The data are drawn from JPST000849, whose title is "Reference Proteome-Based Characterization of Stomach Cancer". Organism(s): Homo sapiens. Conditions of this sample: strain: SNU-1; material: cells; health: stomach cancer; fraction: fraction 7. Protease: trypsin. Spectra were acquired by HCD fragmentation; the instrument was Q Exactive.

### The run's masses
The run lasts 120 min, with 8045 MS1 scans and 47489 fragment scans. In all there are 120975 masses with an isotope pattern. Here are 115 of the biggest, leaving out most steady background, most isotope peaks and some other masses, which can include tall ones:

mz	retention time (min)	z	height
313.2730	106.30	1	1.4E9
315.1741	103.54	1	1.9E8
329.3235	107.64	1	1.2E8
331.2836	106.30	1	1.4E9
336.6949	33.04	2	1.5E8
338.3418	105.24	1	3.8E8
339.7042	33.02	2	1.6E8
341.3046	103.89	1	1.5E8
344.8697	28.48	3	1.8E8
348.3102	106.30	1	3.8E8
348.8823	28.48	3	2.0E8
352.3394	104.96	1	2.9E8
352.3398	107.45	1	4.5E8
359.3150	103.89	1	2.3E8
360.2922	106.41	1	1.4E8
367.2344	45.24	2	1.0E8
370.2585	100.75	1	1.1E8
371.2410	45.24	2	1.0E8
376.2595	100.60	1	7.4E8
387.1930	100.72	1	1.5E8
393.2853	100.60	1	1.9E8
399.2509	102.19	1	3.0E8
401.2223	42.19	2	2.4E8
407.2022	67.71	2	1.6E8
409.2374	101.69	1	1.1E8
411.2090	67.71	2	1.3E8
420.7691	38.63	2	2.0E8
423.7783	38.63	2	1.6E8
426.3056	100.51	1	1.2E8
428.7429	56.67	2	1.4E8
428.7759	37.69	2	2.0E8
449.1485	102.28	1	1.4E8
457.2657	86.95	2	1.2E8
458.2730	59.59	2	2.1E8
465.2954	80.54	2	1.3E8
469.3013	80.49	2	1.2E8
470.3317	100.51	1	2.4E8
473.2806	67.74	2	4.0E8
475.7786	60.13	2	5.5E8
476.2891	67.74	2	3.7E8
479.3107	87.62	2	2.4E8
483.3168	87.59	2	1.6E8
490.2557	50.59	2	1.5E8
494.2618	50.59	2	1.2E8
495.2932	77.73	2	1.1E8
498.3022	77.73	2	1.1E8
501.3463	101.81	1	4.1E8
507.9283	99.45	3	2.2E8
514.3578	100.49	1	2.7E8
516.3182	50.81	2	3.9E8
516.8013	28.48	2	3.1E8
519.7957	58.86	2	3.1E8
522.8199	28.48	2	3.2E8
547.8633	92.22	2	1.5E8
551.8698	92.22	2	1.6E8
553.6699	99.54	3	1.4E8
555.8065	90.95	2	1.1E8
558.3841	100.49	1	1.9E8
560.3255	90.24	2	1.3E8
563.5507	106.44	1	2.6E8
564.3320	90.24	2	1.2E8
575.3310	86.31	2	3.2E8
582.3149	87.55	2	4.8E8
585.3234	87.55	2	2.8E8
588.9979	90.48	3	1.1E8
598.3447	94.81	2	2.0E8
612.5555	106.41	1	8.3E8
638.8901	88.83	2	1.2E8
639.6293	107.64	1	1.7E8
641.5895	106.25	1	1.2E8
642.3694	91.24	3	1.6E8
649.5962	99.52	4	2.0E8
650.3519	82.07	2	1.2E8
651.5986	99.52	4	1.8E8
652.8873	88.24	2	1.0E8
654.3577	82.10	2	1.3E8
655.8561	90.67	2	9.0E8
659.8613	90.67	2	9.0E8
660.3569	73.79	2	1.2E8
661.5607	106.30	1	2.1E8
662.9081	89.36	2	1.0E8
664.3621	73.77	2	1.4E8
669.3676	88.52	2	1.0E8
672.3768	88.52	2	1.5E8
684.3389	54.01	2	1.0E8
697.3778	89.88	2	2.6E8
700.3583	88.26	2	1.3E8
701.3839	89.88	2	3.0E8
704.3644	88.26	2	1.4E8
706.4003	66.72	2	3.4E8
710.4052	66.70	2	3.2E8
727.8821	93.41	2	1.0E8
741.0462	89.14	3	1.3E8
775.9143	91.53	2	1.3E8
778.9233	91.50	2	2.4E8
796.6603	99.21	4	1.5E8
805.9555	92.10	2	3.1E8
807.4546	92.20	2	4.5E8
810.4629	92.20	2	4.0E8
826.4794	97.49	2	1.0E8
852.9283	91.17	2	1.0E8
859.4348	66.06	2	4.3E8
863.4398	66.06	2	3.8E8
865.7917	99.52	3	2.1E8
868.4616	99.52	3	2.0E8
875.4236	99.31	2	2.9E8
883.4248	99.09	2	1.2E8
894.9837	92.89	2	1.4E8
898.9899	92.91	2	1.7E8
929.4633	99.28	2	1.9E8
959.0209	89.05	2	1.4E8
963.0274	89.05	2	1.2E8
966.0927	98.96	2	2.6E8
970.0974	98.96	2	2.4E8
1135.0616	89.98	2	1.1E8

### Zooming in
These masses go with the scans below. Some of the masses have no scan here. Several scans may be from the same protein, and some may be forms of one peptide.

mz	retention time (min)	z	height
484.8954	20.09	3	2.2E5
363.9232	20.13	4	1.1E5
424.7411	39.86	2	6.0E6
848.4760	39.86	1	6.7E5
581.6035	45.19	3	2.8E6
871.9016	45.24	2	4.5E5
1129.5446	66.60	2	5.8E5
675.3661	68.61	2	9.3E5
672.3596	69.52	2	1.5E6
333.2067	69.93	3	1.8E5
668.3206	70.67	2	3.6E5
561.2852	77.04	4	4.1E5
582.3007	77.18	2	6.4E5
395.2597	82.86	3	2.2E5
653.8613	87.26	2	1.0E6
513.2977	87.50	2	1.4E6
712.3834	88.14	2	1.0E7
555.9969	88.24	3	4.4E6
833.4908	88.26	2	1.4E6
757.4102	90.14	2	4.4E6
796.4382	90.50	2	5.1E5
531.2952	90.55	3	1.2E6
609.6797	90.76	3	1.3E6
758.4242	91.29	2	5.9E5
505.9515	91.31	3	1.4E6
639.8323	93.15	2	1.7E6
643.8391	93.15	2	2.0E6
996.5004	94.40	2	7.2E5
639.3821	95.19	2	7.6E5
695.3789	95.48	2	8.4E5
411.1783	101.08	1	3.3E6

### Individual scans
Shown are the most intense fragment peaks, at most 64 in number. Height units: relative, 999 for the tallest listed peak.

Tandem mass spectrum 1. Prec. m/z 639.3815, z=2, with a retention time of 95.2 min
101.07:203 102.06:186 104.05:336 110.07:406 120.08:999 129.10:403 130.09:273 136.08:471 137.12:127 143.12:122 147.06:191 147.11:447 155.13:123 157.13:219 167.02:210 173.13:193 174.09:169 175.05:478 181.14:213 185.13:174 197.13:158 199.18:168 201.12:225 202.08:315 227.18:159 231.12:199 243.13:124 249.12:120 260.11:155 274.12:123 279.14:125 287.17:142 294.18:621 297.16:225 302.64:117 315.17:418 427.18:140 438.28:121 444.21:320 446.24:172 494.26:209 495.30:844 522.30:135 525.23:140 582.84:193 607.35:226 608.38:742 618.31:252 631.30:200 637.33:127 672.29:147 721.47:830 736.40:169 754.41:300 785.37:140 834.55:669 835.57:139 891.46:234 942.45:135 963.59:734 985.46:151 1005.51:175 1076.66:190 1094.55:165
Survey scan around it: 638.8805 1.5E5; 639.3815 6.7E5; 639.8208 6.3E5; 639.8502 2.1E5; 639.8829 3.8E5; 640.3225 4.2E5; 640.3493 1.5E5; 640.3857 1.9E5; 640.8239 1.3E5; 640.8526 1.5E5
Peak annotations:
181.14: y1 +R[Label:13C(6)]
438.28: y4 +SIG
495.30: y5 +G
608.38: y6 +L
721.47: y7 +L
834.55: y8 +I
963.59: y9 +E
202.08: b2 +NS
315.17: b3 +L
444.21: b4 +E
297.16: b3-18
427.18: b4-17
174.09: a2
287.17: a3
102.06: Imm-E
Proposed peptides: {"NSLEILLGSIGR[Label:13C(6)]": "confident"}

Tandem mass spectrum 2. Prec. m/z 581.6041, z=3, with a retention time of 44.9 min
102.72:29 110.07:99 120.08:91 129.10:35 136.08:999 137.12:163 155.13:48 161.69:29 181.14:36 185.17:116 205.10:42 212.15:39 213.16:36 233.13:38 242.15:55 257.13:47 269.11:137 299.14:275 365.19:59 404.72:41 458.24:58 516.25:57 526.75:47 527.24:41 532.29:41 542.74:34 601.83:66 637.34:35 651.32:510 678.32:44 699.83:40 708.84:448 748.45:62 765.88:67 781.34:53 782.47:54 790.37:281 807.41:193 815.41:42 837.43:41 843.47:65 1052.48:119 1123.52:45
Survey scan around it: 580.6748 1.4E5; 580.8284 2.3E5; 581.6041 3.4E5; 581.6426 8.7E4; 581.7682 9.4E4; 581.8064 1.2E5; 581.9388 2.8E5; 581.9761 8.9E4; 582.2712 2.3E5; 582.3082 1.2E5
Peak annotations:
181.14: y1 +R[Label:13C(6)]
458.24: y4 +GYG
678.32: y6 +GY
1052.48: y10
526.75: y10^2
651.32: y12^2 +SR[Label:13C(6)]
708.84: y13^2 +D
790.37: y14^2 +Y
699.83: y13-18^2
299.14: a2
136.08: Imm-Y
Proposed peptides: {"YYDSR[Label:13C(6)]PGGYGYGYGR[Label:13C(6)]": "confident"}

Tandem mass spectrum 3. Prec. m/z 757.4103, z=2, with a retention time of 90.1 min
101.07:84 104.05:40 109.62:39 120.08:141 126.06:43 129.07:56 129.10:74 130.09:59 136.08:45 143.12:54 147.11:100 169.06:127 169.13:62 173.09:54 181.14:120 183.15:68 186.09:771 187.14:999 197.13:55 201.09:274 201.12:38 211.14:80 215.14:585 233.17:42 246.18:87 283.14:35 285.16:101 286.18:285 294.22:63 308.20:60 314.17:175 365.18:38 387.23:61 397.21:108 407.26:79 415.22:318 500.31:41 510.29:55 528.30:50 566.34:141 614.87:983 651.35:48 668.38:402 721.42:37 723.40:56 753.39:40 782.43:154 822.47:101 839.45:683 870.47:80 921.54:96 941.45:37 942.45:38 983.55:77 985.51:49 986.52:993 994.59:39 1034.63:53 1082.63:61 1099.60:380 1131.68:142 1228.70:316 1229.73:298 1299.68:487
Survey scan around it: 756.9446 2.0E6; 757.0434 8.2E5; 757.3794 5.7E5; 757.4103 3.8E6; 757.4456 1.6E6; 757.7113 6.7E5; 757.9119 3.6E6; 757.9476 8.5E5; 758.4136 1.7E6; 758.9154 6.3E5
Peak annotations:
181.14: y1 +R[Label:13C(6)]
294.22: y2 +L
668.38: y5 +PNY
782.43: y6 +N
839.45: y7 +G
986.52: y8 +F
1099.60: y9 +I
1299.68: y11 +AE
215.14: b2 +TI
286.18: b3 +A
415.22: b4 +E
528.30: b5 +I
651.35: y5-17
197.13: b2-18
397.21: b4-18
510.29: b5-18
187.14: a2
387.23: a4
500.31: a5
173.09: int AE-28
201.09: int AE
314.17: int IAE
120.08: Imm-F
136.08: Imm-Y
Proposed peptides: {"TIAEIFGNPNYLR[Label:13C(6)]": "confident"}

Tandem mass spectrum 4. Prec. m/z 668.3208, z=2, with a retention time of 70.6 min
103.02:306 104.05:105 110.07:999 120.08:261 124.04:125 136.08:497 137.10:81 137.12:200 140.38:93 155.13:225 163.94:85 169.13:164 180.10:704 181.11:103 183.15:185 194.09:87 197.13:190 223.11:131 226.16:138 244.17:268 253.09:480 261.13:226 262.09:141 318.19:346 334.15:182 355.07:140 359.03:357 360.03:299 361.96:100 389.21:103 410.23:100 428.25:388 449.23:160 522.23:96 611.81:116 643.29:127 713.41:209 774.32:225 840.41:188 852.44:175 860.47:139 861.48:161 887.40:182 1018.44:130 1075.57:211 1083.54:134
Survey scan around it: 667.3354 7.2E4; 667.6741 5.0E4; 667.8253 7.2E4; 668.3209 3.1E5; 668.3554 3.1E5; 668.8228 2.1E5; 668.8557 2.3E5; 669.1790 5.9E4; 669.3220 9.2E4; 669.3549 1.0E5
Peak annotations:
155.13: y1 +K[Label:13C(6)15N(2)]
318.19: y2 +Y
449.23: y3 +M
1083.54: y9
253.09: b2 +HD
643.29: b6
774.32: b7 +M
887.40: b8 +L
1018.44: b9 +M
137.12: y1-18
334.15: b3-18
104.05: Imm-M
110.07: Imm-H
136.08: Imm-Y
Proposed peptides: {"HDVGAYMLMYK[Label:13C(6)15N(2)]": "confident"}

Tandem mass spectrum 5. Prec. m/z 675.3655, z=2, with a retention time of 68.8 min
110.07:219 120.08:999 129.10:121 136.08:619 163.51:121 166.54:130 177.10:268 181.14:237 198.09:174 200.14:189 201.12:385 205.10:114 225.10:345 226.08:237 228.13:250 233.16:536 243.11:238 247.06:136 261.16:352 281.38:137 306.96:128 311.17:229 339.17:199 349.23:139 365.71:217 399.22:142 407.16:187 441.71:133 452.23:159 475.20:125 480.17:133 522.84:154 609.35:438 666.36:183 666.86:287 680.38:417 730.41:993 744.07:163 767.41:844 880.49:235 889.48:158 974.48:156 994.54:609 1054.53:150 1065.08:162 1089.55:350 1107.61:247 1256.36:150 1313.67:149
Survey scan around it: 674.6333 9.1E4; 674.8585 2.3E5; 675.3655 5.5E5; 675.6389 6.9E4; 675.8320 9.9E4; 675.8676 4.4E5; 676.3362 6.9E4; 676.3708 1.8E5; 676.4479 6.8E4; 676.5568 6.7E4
Peak annotations:
181.14: y1 +R[Label:13C(6)]
399.22: y3 +MS
609.35: y5 +PI
680.38: y6 +A
767.41: y7 +S
880.49: y8 +L
994.54: y9 +N
243.11: b2 +QN
225.10: b2-18
226.08: b2-17
339.17: b3-17
452.23: b4-18
666.36: precursor-18^2
666.86: precursor-18^2 isotope
Proposed peptides: {"QNINLSAPIMSR[Label:13C(6)]": "probable"}

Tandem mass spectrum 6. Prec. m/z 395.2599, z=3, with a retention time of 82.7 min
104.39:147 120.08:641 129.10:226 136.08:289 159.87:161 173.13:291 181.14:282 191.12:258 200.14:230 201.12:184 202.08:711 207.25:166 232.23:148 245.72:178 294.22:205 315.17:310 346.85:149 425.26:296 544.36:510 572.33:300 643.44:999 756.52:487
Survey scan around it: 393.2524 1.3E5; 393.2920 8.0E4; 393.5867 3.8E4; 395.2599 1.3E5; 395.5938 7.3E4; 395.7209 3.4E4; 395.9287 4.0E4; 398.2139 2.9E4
Peak annotations:
181.14: y1 +R[Label:13C(6)]
294.22: y2 +L
544.36: y4 +LH
643.44: y5 +V
756.52: y6 +I
201.12: b2 +IS
315.17: b3 +N
173.13: a2
202.08: int SN
Proposed peptides: {"ISNLIVLHLR[Label:13C(6)]": "confident"}

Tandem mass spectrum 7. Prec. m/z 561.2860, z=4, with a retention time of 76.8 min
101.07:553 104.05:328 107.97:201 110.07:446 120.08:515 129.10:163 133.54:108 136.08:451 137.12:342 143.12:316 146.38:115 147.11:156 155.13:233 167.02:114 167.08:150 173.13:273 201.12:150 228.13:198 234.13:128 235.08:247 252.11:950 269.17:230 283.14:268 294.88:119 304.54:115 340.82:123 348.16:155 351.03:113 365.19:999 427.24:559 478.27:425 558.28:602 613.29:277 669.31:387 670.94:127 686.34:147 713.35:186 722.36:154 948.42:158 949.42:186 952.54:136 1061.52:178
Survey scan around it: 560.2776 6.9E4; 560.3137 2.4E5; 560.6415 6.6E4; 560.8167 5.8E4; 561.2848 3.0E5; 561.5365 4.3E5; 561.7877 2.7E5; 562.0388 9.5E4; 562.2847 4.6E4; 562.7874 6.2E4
Peak annotations:
155.13: y1 +K[Label:13C(6)15N(2)]
269.17: y2 +N
427.24: y4 +GT
558.28: y5 +M
686.34: y6 +Q
252.11: b2 +NH
365.19: b3 +I
478.27: b4 +L
722.36: b13^2
137.12: y1-18
669.31: y6-17
235.08: b2-17
348.16: b3-17
613.29: b11-18^2
713.35: b13-18^2
173.13: int IS-28
201.12: int IS
101.07: Imm-Q
104.05: Imm-M
110.07: Imm-H
Proposed peptides: {"NHILPPMDHSTISLQMGTNK[Label:13C(6)15N(2)]": "probable"}

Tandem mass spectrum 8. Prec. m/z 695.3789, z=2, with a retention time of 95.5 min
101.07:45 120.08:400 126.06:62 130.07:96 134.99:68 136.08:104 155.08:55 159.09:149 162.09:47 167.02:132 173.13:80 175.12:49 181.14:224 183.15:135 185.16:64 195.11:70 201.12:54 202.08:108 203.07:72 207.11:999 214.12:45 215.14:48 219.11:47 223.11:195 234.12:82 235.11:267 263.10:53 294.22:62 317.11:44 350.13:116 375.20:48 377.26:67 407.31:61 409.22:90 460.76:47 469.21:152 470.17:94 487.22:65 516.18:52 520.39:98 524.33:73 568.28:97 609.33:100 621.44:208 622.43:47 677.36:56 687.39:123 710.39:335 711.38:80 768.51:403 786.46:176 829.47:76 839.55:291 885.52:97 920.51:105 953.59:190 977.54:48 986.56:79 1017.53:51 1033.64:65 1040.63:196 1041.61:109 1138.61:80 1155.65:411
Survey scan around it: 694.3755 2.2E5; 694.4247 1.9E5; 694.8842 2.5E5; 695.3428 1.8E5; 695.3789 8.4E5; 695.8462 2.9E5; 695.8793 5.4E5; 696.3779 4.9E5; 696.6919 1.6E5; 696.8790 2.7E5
Peak annotations:
181.14: y1 +R[Label:13C(6)]
294.22: y2 +L
407.31: y3 +L
520.39: y4 +L
621.44: y5 +T
768.51: y6 +F
839.55: y7 +A
953.59: y8 +N
1040.63: y9 +S
1155.65: y10 +D
235.11: b2 +SF
350.13: b3 +D
1138.61: y10-17
207.11: a2
202.08: int SN
203.07: int DS
215.14: int TL
219.11: int AF
263.10: int FD
120.08: Imm-F
Proposed peptides: {"SFDSNAFTLLLR[Label:13C(6)]": "confident"}

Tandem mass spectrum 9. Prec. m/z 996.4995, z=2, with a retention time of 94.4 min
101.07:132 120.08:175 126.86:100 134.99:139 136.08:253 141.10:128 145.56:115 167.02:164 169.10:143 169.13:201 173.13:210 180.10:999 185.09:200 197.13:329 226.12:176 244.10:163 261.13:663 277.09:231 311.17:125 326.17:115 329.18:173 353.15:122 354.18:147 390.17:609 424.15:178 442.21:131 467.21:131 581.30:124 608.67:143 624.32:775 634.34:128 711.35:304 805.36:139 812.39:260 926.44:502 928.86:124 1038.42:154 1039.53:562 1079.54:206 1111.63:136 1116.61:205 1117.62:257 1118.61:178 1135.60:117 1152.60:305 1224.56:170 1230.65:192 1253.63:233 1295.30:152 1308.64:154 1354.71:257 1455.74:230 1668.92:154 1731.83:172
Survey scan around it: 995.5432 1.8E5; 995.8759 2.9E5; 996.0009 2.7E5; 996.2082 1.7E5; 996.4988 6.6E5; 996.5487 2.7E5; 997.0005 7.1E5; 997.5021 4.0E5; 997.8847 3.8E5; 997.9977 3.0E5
Peak annotations:
624.32: y5
711.35: y6 +S
812.39: y7 +T
926.44: y8 +N
1039.53: y9 +L
1152.60: y10 +L
1354.71: y12 +TT
1455.74: y13 +T
261.13: b2 +IM[Oxidation]
390.17: b3 +E
1135.60: y10-17
197.13: b2-64
326.17: b3-64
329.18: int LNT
424.15: int M[Oxidation]EF
120.08: Imm-F
Proposed peptides: {"IM[Oxidation]EFTTTLLNTSPEGWK[Label:13C(6)15N(2)]": "confident"}

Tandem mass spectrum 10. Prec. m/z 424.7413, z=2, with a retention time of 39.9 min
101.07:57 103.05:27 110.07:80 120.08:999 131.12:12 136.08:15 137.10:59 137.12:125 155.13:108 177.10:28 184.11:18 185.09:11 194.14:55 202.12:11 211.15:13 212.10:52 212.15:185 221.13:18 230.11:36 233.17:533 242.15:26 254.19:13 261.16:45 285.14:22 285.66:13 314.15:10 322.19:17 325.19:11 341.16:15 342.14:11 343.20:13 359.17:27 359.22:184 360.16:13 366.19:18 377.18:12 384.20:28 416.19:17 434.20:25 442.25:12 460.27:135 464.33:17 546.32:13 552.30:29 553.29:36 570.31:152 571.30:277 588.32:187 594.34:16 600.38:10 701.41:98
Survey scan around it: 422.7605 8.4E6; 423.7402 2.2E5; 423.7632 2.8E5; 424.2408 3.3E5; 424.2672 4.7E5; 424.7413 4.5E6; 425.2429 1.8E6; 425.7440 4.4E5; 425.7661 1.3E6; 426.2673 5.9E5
Peak annotations:
155.13: y1 +K[Label:13C(6)15N(2)]
212.15: y2 +G
359.22: y3 +F
460.27: y4 +T
588.32: y5 +Q
701.41: y6 +I
261.16: b2 +FI
137.12: y1-18
194.14: y2-18
442.25: y4-18
570.31: y5-18
571.30: y5-17
285.66: y5-18^2
233.17: a2
202.12: int QT-28
212.10: int QT-18
230.11: int QT
242.15: int IQ
325.19: int IQT-18
343.20: int IQT
359.17: int QTF-18
377.18: int QTF
434.20: int QTFG
101.07: Imm-Q
120.08: Imm-F
Proposed peptides: {"FIQTFGK[Label:13C(6)15N(2)]": "confident"}

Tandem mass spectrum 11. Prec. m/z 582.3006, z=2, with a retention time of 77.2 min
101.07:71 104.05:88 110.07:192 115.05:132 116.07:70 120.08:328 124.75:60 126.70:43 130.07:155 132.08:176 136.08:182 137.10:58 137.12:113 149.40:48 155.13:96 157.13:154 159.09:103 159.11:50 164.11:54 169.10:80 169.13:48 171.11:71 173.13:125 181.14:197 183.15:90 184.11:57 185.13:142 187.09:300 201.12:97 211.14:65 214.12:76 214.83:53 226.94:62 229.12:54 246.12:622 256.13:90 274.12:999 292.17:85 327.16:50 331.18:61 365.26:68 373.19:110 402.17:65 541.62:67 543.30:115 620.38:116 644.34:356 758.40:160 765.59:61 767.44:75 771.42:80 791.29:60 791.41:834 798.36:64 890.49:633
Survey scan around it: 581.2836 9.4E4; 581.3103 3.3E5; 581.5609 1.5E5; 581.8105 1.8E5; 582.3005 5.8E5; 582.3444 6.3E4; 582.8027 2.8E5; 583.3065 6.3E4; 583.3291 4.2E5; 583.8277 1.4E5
Peak annotations:
181.14: y1 +R[Label:13C(6)]
543.30: y4 +YAQ
644.34: y5 +T
791.41: y6 +F
890.49: y7 +V
274.12: b2 +SW
373.19: b3 +V
164.11: y1-17
292.17: y2-17
246.12: a2
101.07: Imm-Q
120.08: Imm-F
136.08: Imm-Y
159.09: Imm-W
Proposed peptides: {"SWVFTYAQR[Label:13C(6)]": "confident"}

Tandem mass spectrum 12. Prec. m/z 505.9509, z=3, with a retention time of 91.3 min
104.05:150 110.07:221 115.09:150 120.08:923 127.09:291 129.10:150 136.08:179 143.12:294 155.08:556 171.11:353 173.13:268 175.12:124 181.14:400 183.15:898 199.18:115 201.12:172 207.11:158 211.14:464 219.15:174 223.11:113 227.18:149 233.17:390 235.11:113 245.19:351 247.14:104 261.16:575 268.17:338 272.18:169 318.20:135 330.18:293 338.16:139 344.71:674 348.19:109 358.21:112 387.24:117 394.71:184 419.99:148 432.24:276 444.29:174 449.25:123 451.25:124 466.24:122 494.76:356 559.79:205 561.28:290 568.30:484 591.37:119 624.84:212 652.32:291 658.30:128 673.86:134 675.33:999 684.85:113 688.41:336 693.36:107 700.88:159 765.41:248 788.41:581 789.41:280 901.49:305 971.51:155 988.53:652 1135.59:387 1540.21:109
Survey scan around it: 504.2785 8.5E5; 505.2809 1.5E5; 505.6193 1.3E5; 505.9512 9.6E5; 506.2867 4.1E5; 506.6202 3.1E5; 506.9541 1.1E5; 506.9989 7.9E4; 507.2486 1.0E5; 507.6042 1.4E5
Peak annotations:
181.14: y1 +R[Label:13C(6)]
318.20: y2 +H
432.24: y3 +N
561.28: y4 +E
675.33: y5 +N
338.16: y5^2
788.41: y6 +L
394.71: y6^2
901.49: y7 +L
451.25: y7^2
988.53: y8 +S
494.76: y8^2
1135.59: y9 +F
568.30: y9^2
624.84: y10^2 +L
449.25: y11^3 +P
171.11: b2 +LG
268.17: b3 +P
658.30: y5-17
971.51: y8-17
559.79: y9-17^2
693.36: y12-17^2
143.12: a2
127.09: int GP-28
155.08: int GP
173.13: int SL-28
183.15: int PL-28
199.18: int LL-28
201.12: int SL
207.11: int FS-28
211.14: int PL
227.18: int LL
233.17: int LF-28
235.11: int FS
261.16: int LF
330.18: int LFS-18
348.19: int LFS
110.07: Imm-H
120.08: Imm-F
Proposed peptides: {"LGPLFSLLNENHR[Label:13C(6)]": "confident"}

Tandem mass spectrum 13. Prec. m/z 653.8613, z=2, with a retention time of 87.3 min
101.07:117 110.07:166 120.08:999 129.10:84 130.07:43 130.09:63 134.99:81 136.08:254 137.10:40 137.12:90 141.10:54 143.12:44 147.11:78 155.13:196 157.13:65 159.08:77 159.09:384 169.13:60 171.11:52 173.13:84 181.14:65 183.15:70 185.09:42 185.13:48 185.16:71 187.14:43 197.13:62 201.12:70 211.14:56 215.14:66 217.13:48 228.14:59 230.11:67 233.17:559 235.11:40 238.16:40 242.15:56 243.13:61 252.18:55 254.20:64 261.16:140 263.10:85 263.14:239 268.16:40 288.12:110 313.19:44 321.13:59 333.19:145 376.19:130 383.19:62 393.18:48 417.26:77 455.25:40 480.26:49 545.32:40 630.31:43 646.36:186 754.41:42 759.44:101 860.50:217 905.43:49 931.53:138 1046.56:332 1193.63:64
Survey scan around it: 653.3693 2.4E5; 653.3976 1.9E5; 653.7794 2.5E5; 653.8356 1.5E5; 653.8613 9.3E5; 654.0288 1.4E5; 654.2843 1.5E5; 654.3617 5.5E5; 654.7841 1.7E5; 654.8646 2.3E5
Peak annotations:
155.13: y1 +K[Label:13C(6)15N(2)]
254.20: y2 +V
417.26: y3 +Y
545.32: y4 +Q
646.36: y5 +T
759.44: y6 +L
860.50: y7 +T
931.53: y8 +A
1046.56: y9 +D
1193.63: y10 +F
261.16: b2 +LF
376.19: b3 +D
137.12: y1-18
233.17: a2
187.14: int TL-28
197.13: int TL-18
215.14: int TL
230.11: int TQ
235.11: int FD-28
263.10: int FD
263.14: int YV
288.12: int DAT
393.18: int TQY
101.07: Imm-Q
120.08: Imm-F
136.08: Imm-Y
Proposed peptides: {"LFDATLTQYVK[Label:13C(6)15N(2)]": "confident"}

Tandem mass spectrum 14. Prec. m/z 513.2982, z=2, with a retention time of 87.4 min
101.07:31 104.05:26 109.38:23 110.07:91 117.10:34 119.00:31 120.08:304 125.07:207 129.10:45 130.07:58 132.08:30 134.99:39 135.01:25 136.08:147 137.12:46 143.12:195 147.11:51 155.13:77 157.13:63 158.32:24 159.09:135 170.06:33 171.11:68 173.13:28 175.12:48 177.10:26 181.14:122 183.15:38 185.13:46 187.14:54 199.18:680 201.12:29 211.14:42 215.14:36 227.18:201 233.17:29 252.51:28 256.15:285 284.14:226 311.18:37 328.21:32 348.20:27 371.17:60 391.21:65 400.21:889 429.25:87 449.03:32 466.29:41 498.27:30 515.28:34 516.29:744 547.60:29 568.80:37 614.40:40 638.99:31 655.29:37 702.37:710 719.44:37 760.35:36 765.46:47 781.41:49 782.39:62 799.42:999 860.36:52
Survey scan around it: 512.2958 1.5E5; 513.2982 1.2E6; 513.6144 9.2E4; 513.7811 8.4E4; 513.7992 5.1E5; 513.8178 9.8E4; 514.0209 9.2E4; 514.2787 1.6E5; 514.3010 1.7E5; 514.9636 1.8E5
Peak annotations:
181.14: y1 +R[Label:13C(6)]
328.21: y2 +F
429.25: y3 +T
516.29: y4 +S
702.37: y5 +W
799.42: y6 +P
400.21: y6^2
227.18: b2 +IL
311.18: y2-17
498.27: y4-18
781.41: y6-18
782.39: y6-17
391.21: y6-18^2
199.18: a2
183.15: int LP-28
211.14: int LP
256.15: int PW-28
284.14: int PW
371.17: int PWS
120.08: Imm-F
159.09: Imm-W
Proposed peptides: {"ILPWSTFR[Label:13C(6)]": "confident"}

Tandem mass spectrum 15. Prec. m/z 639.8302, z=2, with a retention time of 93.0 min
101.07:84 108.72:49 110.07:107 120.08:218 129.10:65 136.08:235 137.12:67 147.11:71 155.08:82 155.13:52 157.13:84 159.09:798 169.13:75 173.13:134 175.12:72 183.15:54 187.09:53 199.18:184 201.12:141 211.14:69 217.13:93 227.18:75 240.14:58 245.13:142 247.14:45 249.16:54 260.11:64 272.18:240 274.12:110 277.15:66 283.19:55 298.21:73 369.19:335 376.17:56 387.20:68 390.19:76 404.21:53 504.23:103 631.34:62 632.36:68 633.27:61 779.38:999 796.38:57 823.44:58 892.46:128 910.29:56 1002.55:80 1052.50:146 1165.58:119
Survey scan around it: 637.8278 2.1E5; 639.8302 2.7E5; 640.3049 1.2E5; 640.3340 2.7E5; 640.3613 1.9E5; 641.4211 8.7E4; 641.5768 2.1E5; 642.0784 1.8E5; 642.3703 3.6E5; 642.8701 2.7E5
Peak annotations:
147.11: y1 +K
404.21: y3 +QE
779.38: y6 +PFM
390.19: y6^2
892.46: y7 +I
1165.58: y9 +SW
201.12: b2 +IS
387.20: b3 +W
129.10: y1-18
369.19: b3-18
173.13: a2
183.15: int IP-28
211.14: int IP
217.13: int PF-28
245.13: int PF
260.11: int MQ
274.12: int SW
376.17: int PFM
504.23: int PFMQ
633.27: int PFMQE
101.07: Imm-Q
120.08: Imm-F
159.09: Imm-W
Proposed peptides: {"ISWIPFMQEK": "confident"}

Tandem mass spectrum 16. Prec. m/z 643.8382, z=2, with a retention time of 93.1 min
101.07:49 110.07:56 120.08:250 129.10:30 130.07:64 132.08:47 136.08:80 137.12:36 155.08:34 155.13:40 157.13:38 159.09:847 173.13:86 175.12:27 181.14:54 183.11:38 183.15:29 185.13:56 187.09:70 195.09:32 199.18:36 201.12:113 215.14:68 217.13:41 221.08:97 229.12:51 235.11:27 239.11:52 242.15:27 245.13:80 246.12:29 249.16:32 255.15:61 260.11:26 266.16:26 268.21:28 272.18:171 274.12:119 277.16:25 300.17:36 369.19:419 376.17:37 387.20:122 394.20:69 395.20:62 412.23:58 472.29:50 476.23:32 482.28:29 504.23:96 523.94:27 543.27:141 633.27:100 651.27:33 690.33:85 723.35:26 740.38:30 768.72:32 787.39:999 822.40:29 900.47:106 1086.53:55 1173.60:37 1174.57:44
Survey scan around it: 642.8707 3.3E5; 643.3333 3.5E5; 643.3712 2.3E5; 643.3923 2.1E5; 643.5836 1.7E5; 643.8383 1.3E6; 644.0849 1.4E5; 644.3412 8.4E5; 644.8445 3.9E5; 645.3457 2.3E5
Against scan 15, this peptide measures about 8.02 Da heavier. The peaks in common include scan 15's b2 and b3. Moved by the same mass, divided by the ion's charge: that scan's y1 to 155.13, y3 to 412.23, y6 to 787.39, y6^2 to 394.20, y7 to 900.47.
Peak annotations:
155.13: y1 +K[Label:13C(6)15N(2)]
412.23: y3 +QE
543.27: y4 +M
690.33: y5 +F
787.39: y6 +P
394.20: y6^2
900.47: y7 +I
1086.53: y8 +W
1173.60: y9 +S
201.12: b2 +IS
387.20: b3 +W
137.12: y1-18
266.16: y2-18
395.20: y3-17
183.11: b2-18
369.19: b3-18
482.28: b4-18
173.13: a2
217.13: int PF-28
245.13: int PF
246.12: int SW-28
260.11: int MQ
272.18: int WI-28
274.12: int SW
300.17: int WI
376.17: int PFM
504.23: int PFMQ
633.27: int PFMQE
101.07: Imm-Q
120.08: Imm-F
159.09: Imm-W
Proposed peptides: {"ISWIPFMQEK[Label:13C(6)15N(2)]": "confident"}

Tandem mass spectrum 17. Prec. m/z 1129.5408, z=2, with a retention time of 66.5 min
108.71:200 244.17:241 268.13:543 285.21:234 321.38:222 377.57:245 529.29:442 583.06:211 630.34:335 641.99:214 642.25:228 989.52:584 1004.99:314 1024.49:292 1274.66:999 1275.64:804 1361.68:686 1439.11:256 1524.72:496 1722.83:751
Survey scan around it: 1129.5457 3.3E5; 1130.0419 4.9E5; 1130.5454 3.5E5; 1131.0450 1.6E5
Peak annotations:
244.17: y2 +PK
529.29: y5 +PTS
630.34: y6 +T
989.52: y9 +PVY
1274.66: y12 +PTS
1361.68: y13 +S
1524.72: y14 +Y
1722.83: y16 +PT
Proposed peptides: {"YSPTSPTYSPTSPVYTPTSPK": "probable"}

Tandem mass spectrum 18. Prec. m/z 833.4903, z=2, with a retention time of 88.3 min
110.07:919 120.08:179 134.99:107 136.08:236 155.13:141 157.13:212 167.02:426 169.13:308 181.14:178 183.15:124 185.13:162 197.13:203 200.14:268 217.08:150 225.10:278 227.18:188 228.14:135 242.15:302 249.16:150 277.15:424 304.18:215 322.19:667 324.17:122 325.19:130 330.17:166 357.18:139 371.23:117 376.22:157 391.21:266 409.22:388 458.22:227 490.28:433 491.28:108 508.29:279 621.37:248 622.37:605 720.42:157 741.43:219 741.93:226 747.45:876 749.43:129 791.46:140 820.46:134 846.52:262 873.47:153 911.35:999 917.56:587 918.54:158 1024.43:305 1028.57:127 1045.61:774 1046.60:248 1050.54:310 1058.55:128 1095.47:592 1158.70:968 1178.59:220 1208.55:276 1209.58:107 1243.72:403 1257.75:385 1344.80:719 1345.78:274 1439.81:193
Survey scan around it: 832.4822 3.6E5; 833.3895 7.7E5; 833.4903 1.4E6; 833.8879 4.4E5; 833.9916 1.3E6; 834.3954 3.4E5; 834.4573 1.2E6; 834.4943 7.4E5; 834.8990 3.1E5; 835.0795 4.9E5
Peak annotations:
181.14: y1 +R[Label:13C(6)]
747.45: y6
846.52: y7 +V
917.56: y8 +A
1045.61: y9 +Q
1158.70: y10 +L
1257.75: y11 +V
1344.80: y12 +S
741.43: y13^2 +H
185.13: b2 +AL
322.19: b3 +H
409.22: b4 +S
508.29: b5 +V
621.37: b6 +L
749.43: b7 +Q
820.46: b8 +A
1243.72: b12
622.37: b12^2
304.18: b3-18
391.21: b4-18
490.28: b5-18
157.13: a2
169.13: int VP-28
197.13: int VP
200.14: int LN-28
225.10: int HS
228.14: int LN
242.15: int LQ
324.17: int HSV
325.19: int PLN
357.18: int LNE
110.07: Imm-H
741.93: y13^2 isotope
Proposed peptides: {"ALHSVLQAVPLNELR[Label:13C(6)]": "confident"}

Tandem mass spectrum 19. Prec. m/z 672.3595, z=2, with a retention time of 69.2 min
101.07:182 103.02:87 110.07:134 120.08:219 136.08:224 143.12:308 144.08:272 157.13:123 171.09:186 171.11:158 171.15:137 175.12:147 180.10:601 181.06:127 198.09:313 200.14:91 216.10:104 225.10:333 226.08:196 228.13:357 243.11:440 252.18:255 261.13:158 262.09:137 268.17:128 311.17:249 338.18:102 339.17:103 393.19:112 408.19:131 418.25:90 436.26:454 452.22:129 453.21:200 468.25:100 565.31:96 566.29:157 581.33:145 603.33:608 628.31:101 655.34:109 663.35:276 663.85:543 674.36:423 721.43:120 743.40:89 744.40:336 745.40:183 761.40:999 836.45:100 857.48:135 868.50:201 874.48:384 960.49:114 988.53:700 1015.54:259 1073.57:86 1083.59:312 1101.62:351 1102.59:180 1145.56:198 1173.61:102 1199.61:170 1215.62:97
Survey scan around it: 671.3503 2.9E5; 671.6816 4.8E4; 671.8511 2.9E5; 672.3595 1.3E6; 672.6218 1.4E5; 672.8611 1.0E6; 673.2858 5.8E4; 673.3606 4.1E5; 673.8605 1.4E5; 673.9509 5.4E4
Against scan 5, this peptide measures about 6.01 Da lighter. The peaks in common include that scan's b2. Moved by the same mass: that scan's y5 to 603.33, y6 to 674.36, y7 to 761.40, y8 to 874.48, y9 to 988.53.
Peak annotations:
175.12: y1 +R
393.19: y3 +MS
603.33: y5 +PI
674.36: y6 +A
761.40: y7 +S
874.48: y8 +L
988.53: y9 +N
1101.62: y10 +I
243.11: b2 +QN
1083.59: y10-18
225.10: b2-18
226.08: b2-17
338.18: b3-18
339.17: b3-17
452.22: b4-18
453.21: b4-17
565.31: b5-18
566.29: b5-17
101.07: a1
663.35: precursor-18^2
663.85: precursor-17^2
200.14: int NI-28
228.13: int NI
Proposed peptides: {"QNINLSAPIMSR": "confident"}

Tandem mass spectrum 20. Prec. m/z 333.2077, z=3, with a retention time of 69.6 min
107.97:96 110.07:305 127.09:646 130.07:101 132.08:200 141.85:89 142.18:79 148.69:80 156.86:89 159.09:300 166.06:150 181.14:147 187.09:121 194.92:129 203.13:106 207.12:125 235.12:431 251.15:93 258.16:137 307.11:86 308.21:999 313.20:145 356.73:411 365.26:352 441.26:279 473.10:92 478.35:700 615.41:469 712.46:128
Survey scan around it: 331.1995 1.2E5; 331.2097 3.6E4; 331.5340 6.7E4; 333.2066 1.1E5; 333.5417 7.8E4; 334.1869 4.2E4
Peak annotations:
181.14: y1 +R[Label:13C(6)]
365.26: y3 +AL
478.35: y4 +L
615.41: y5 +H
308.21: y5^2
712.46: y6 +P
356.73: y6^2
441.26: y7-17^2
258.16: a2
207.12: int PH-28
235.12: int PH
251.15: int HL
110.07: Imm-H
159.09: Imm-W
Proposed peptides: {"VWPHLALR[Label:13C(6)]": "confident"}

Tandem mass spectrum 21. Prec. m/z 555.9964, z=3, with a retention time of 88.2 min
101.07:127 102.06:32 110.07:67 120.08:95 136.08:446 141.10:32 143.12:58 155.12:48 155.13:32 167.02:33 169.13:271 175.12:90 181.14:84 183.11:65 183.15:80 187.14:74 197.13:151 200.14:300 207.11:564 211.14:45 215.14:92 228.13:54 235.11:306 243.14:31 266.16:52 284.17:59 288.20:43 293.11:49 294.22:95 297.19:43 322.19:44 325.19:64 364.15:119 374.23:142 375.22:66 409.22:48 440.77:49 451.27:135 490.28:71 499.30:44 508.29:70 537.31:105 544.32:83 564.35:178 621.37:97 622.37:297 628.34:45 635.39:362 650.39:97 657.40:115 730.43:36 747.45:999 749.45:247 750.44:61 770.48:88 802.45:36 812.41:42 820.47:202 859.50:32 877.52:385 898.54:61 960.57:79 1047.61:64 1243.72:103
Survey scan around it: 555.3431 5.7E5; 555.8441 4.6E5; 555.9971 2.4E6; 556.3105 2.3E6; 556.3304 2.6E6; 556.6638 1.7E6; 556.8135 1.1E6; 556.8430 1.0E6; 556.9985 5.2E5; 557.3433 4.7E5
The same neutral mass as scan 18, in a different charge state and at about the same time. Recurring here: that scan's b3, b5, b6, b8, b12, b12^2, y1 and y6.
Peak annotations:
181.14: y1 +R[Label:13C(6)]
294.22: y2 +L
537.31: y4 +NE
650.39: y5 +L
747.45: y6 +P
374.23: y6^2
322.19: b3 +ALH
508.29: b5 +SV
621.37: b6 +L
375.22: b7^2 +Q
820.47: b8 +A
1243.72: b12
622.37: b12^2
490.28: b5-18
802.45: b8-18
451.27: b9-18^2
325.19: int PLN
101.07: Imm-Q
102.06: Imm-E
110.07: Imm-H
Proposed peptides: {"ALHSVLQAVPLNELR[Label:13C(6)]": "confident"}

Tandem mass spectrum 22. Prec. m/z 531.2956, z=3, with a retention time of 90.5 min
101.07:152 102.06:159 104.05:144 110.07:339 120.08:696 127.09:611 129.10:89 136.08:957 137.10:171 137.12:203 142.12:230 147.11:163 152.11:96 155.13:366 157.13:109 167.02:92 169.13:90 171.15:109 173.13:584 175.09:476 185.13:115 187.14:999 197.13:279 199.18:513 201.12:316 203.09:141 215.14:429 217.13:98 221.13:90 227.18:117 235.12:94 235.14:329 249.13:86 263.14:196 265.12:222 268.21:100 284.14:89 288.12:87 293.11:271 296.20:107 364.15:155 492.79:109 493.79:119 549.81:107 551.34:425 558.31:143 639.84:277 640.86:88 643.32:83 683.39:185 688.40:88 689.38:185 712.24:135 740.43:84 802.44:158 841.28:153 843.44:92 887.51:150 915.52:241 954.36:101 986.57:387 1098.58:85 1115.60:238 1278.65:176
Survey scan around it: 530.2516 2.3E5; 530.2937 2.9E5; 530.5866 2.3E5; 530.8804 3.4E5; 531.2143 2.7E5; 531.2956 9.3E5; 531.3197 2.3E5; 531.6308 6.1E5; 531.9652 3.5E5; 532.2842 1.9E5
Peak annotations:
155.13: y1 +K[Label:13C(6)15N(2)]
268.21: y2 +L
551.34: y4 +PW
688.40: y5 +H
802.44: y6 +N
915.52: y7 +L
986.57: y8 +A
493.79: y8^2
1115.60: y9 +E
558.31: y9^2
1278.65: y10 +Y
639.84: y10^2
689.38: y11^2 +V
215.14: b2 +IT
137.12: y1-18
1098.58: y9-17
197.13: b2-18
296.20: b3-18
187.14: a2
157.13: int AL-28
173.13: int TV-28
185.13: int AL
201.12: int TV
235.14: int VY-28
263.14: int VY
265.12: int YE-28
284.14: int PW
293.11: int YE
364.15: int YEA
102.06: Imm-E
110.07: Imm-H
136.08: Imm-Y
Proposed peptides: {"ITVYEALNHPWLK[Label:13C(6)15N(2)]": "confident"}

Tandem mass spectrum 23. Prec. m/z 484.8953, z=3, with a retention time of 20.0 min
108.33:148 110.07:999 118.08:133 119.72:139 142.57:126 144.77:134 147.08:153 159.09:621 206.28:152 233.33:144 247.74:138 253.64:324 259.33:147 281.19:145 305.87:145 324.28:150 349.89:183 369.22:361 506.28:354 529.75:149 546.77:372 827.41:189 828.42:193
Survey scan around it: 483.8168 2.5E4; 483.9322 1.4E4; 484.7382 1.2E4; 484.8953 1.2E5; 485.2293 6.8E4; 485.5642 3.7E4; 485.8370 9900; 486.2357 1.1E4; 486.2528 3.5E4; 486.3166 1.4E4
Peak annotations:
369.22: y3 +STR[Label:13C(6)]
506.28: y4 +H
253.64: y4^2
827.41: y7 +SSF
546.77: y9^2 +HQ
147.08: a2
110.07: Imm-H
159.09: Imm-W
828.42: y7 isotope
Proposed peptides: {"SSWHQSSFHSTR[Label:13C(6)]": "probable"}

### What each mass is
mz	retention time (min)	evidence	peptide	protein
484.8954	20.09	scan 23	SSWHQSSFHSTR[Label:13C(6)]	PKP2
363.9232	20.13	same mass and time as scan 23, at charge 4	SSWHQSSFHSTR[Label:13C(6)]	PKP2
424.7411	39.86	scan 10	FIQTFGK[Label:13C(6)15N(2)]	PRKDC
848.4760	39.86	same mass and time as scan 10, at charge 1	FIQTFGK[Label:13C(6)15N(2)]	PRKDC
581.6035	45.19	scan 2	YYDSR[Label:13C(6)]PGGYGYGYGR[Label:13C(6)]	RBM3
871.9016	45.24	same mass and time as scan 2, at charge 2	YYDSR[Label:13C(6)]PGGYGYGYGR[Label:13C(6)]	RBM3
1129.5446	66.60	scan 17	YSPTSPTYSPTSPVYTPTSPK	POLR2A
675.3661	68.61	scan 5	QNINLSAPIMSR[Label:13C(6)]	MCM6
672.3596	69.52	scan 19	QNINLSAPIMSR	MCM6
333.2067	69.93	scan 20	VWPHLALR[Label:13C(6)]	FOXRED1
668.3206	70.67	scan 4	HDVGAYMLMYK[Label:13C(6)15N(2)]	PRKDC
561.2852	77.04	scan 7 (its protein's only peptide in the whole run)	NHILPPMDHSTISLQMGTNK[Label:13C(6)15N(2)]	CNN2 (rests on one peptide)
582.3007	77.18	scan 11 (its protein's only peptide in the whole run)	SWVFTYAQR[Label:13C(6)]	SPRYD4 (rests on one peptide)
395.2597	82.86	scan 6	ISNLIVLHLR[Label:13C(6)]	MCM6
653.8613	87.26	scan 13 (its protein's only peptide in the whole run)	LFDATLTQYVK[Label:13C(6)15N(2)]	TTC38 (rests on one peptide)
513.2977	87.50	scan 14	ILPWSTFR[Label:13C(6)]	POLR2A
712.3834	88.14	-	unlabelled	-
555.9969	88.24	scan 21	ALHSVLQAVPLNELR[Label:13C(6)]	PSMD5
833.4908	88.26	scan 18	ALHSVLQAVPLNELR[Label:13C(6)]	PSMD5
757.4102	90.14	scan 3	TIAEIFGNPNYLR[Label:13C(6)]	PSMD5
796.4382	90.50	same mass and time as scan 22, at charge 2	ITVYEALNHPWLK[Label:13C(6)15N(2)]	CASK
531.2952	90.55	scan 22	ITVYEALNHPWLK[Label:13C(6)15N(2)]	CASK
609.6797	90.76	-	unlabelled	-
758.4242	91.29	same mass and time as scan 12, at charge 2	LGPLFSLLNENHR[Label:13C(6)]	PSMD5
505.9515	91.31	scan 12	LGPLFSLLNENHR[Label:13C(6)]	PSMD5
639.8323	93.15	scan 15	ISWIPFMQEK	OGA
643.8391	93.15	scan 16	ISWIPFMQEK[Label:13C(6)15N(2)]	OGA
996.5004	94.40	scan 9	IM[Oxidation]EFTTTLLNTSPEGWK[Label:13C(6)15N(2)]	PRKDC
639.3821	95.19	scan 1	NSLEILLGSIGR[Label:13C(6)]	COMMD3
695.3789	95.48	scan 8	SFDSNAFTLLLR[Label:13C(6)]	COMMD3
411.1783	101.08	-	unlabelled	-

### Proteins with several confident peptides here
- Scans 1 and 8: 2 peptides of COMM domain-containing protein 3 (COMMD3, Q9UBI1). These scans cover residues 19-30 and 109-120 of its 195 residues.
- Scans 3, 12, 18 and 21: 3 peptides of 26S proteasome non-ATPase regulatory subunit 5 (PSMD5, Q16401). These scans cover residues 24-38, 46-58 and 468-480 of its 504 residues.
- Scans 4, 9 and 10: 3 peptides of DNA-dependent protein kinase catalytic subunit (PRKDC, P78527). These scans cover residues 1341-1357, 3632-3638 and 3850-3860 of its 4128 residues.
- Scans 5, 6 and 19: 2 peptides of DNA replication licensing factor MCM6 (MCM6, Q14566). These scans cover residues 518-529 and 723-732 of its 821 residues.
- Scans 14 and 17: 2 peptides of DNA-directed RNA polymerase II subunit RPB1 (POLR2A, P24928). These scans cover residues 476-483 and 1888-1908 of its 1970 residues.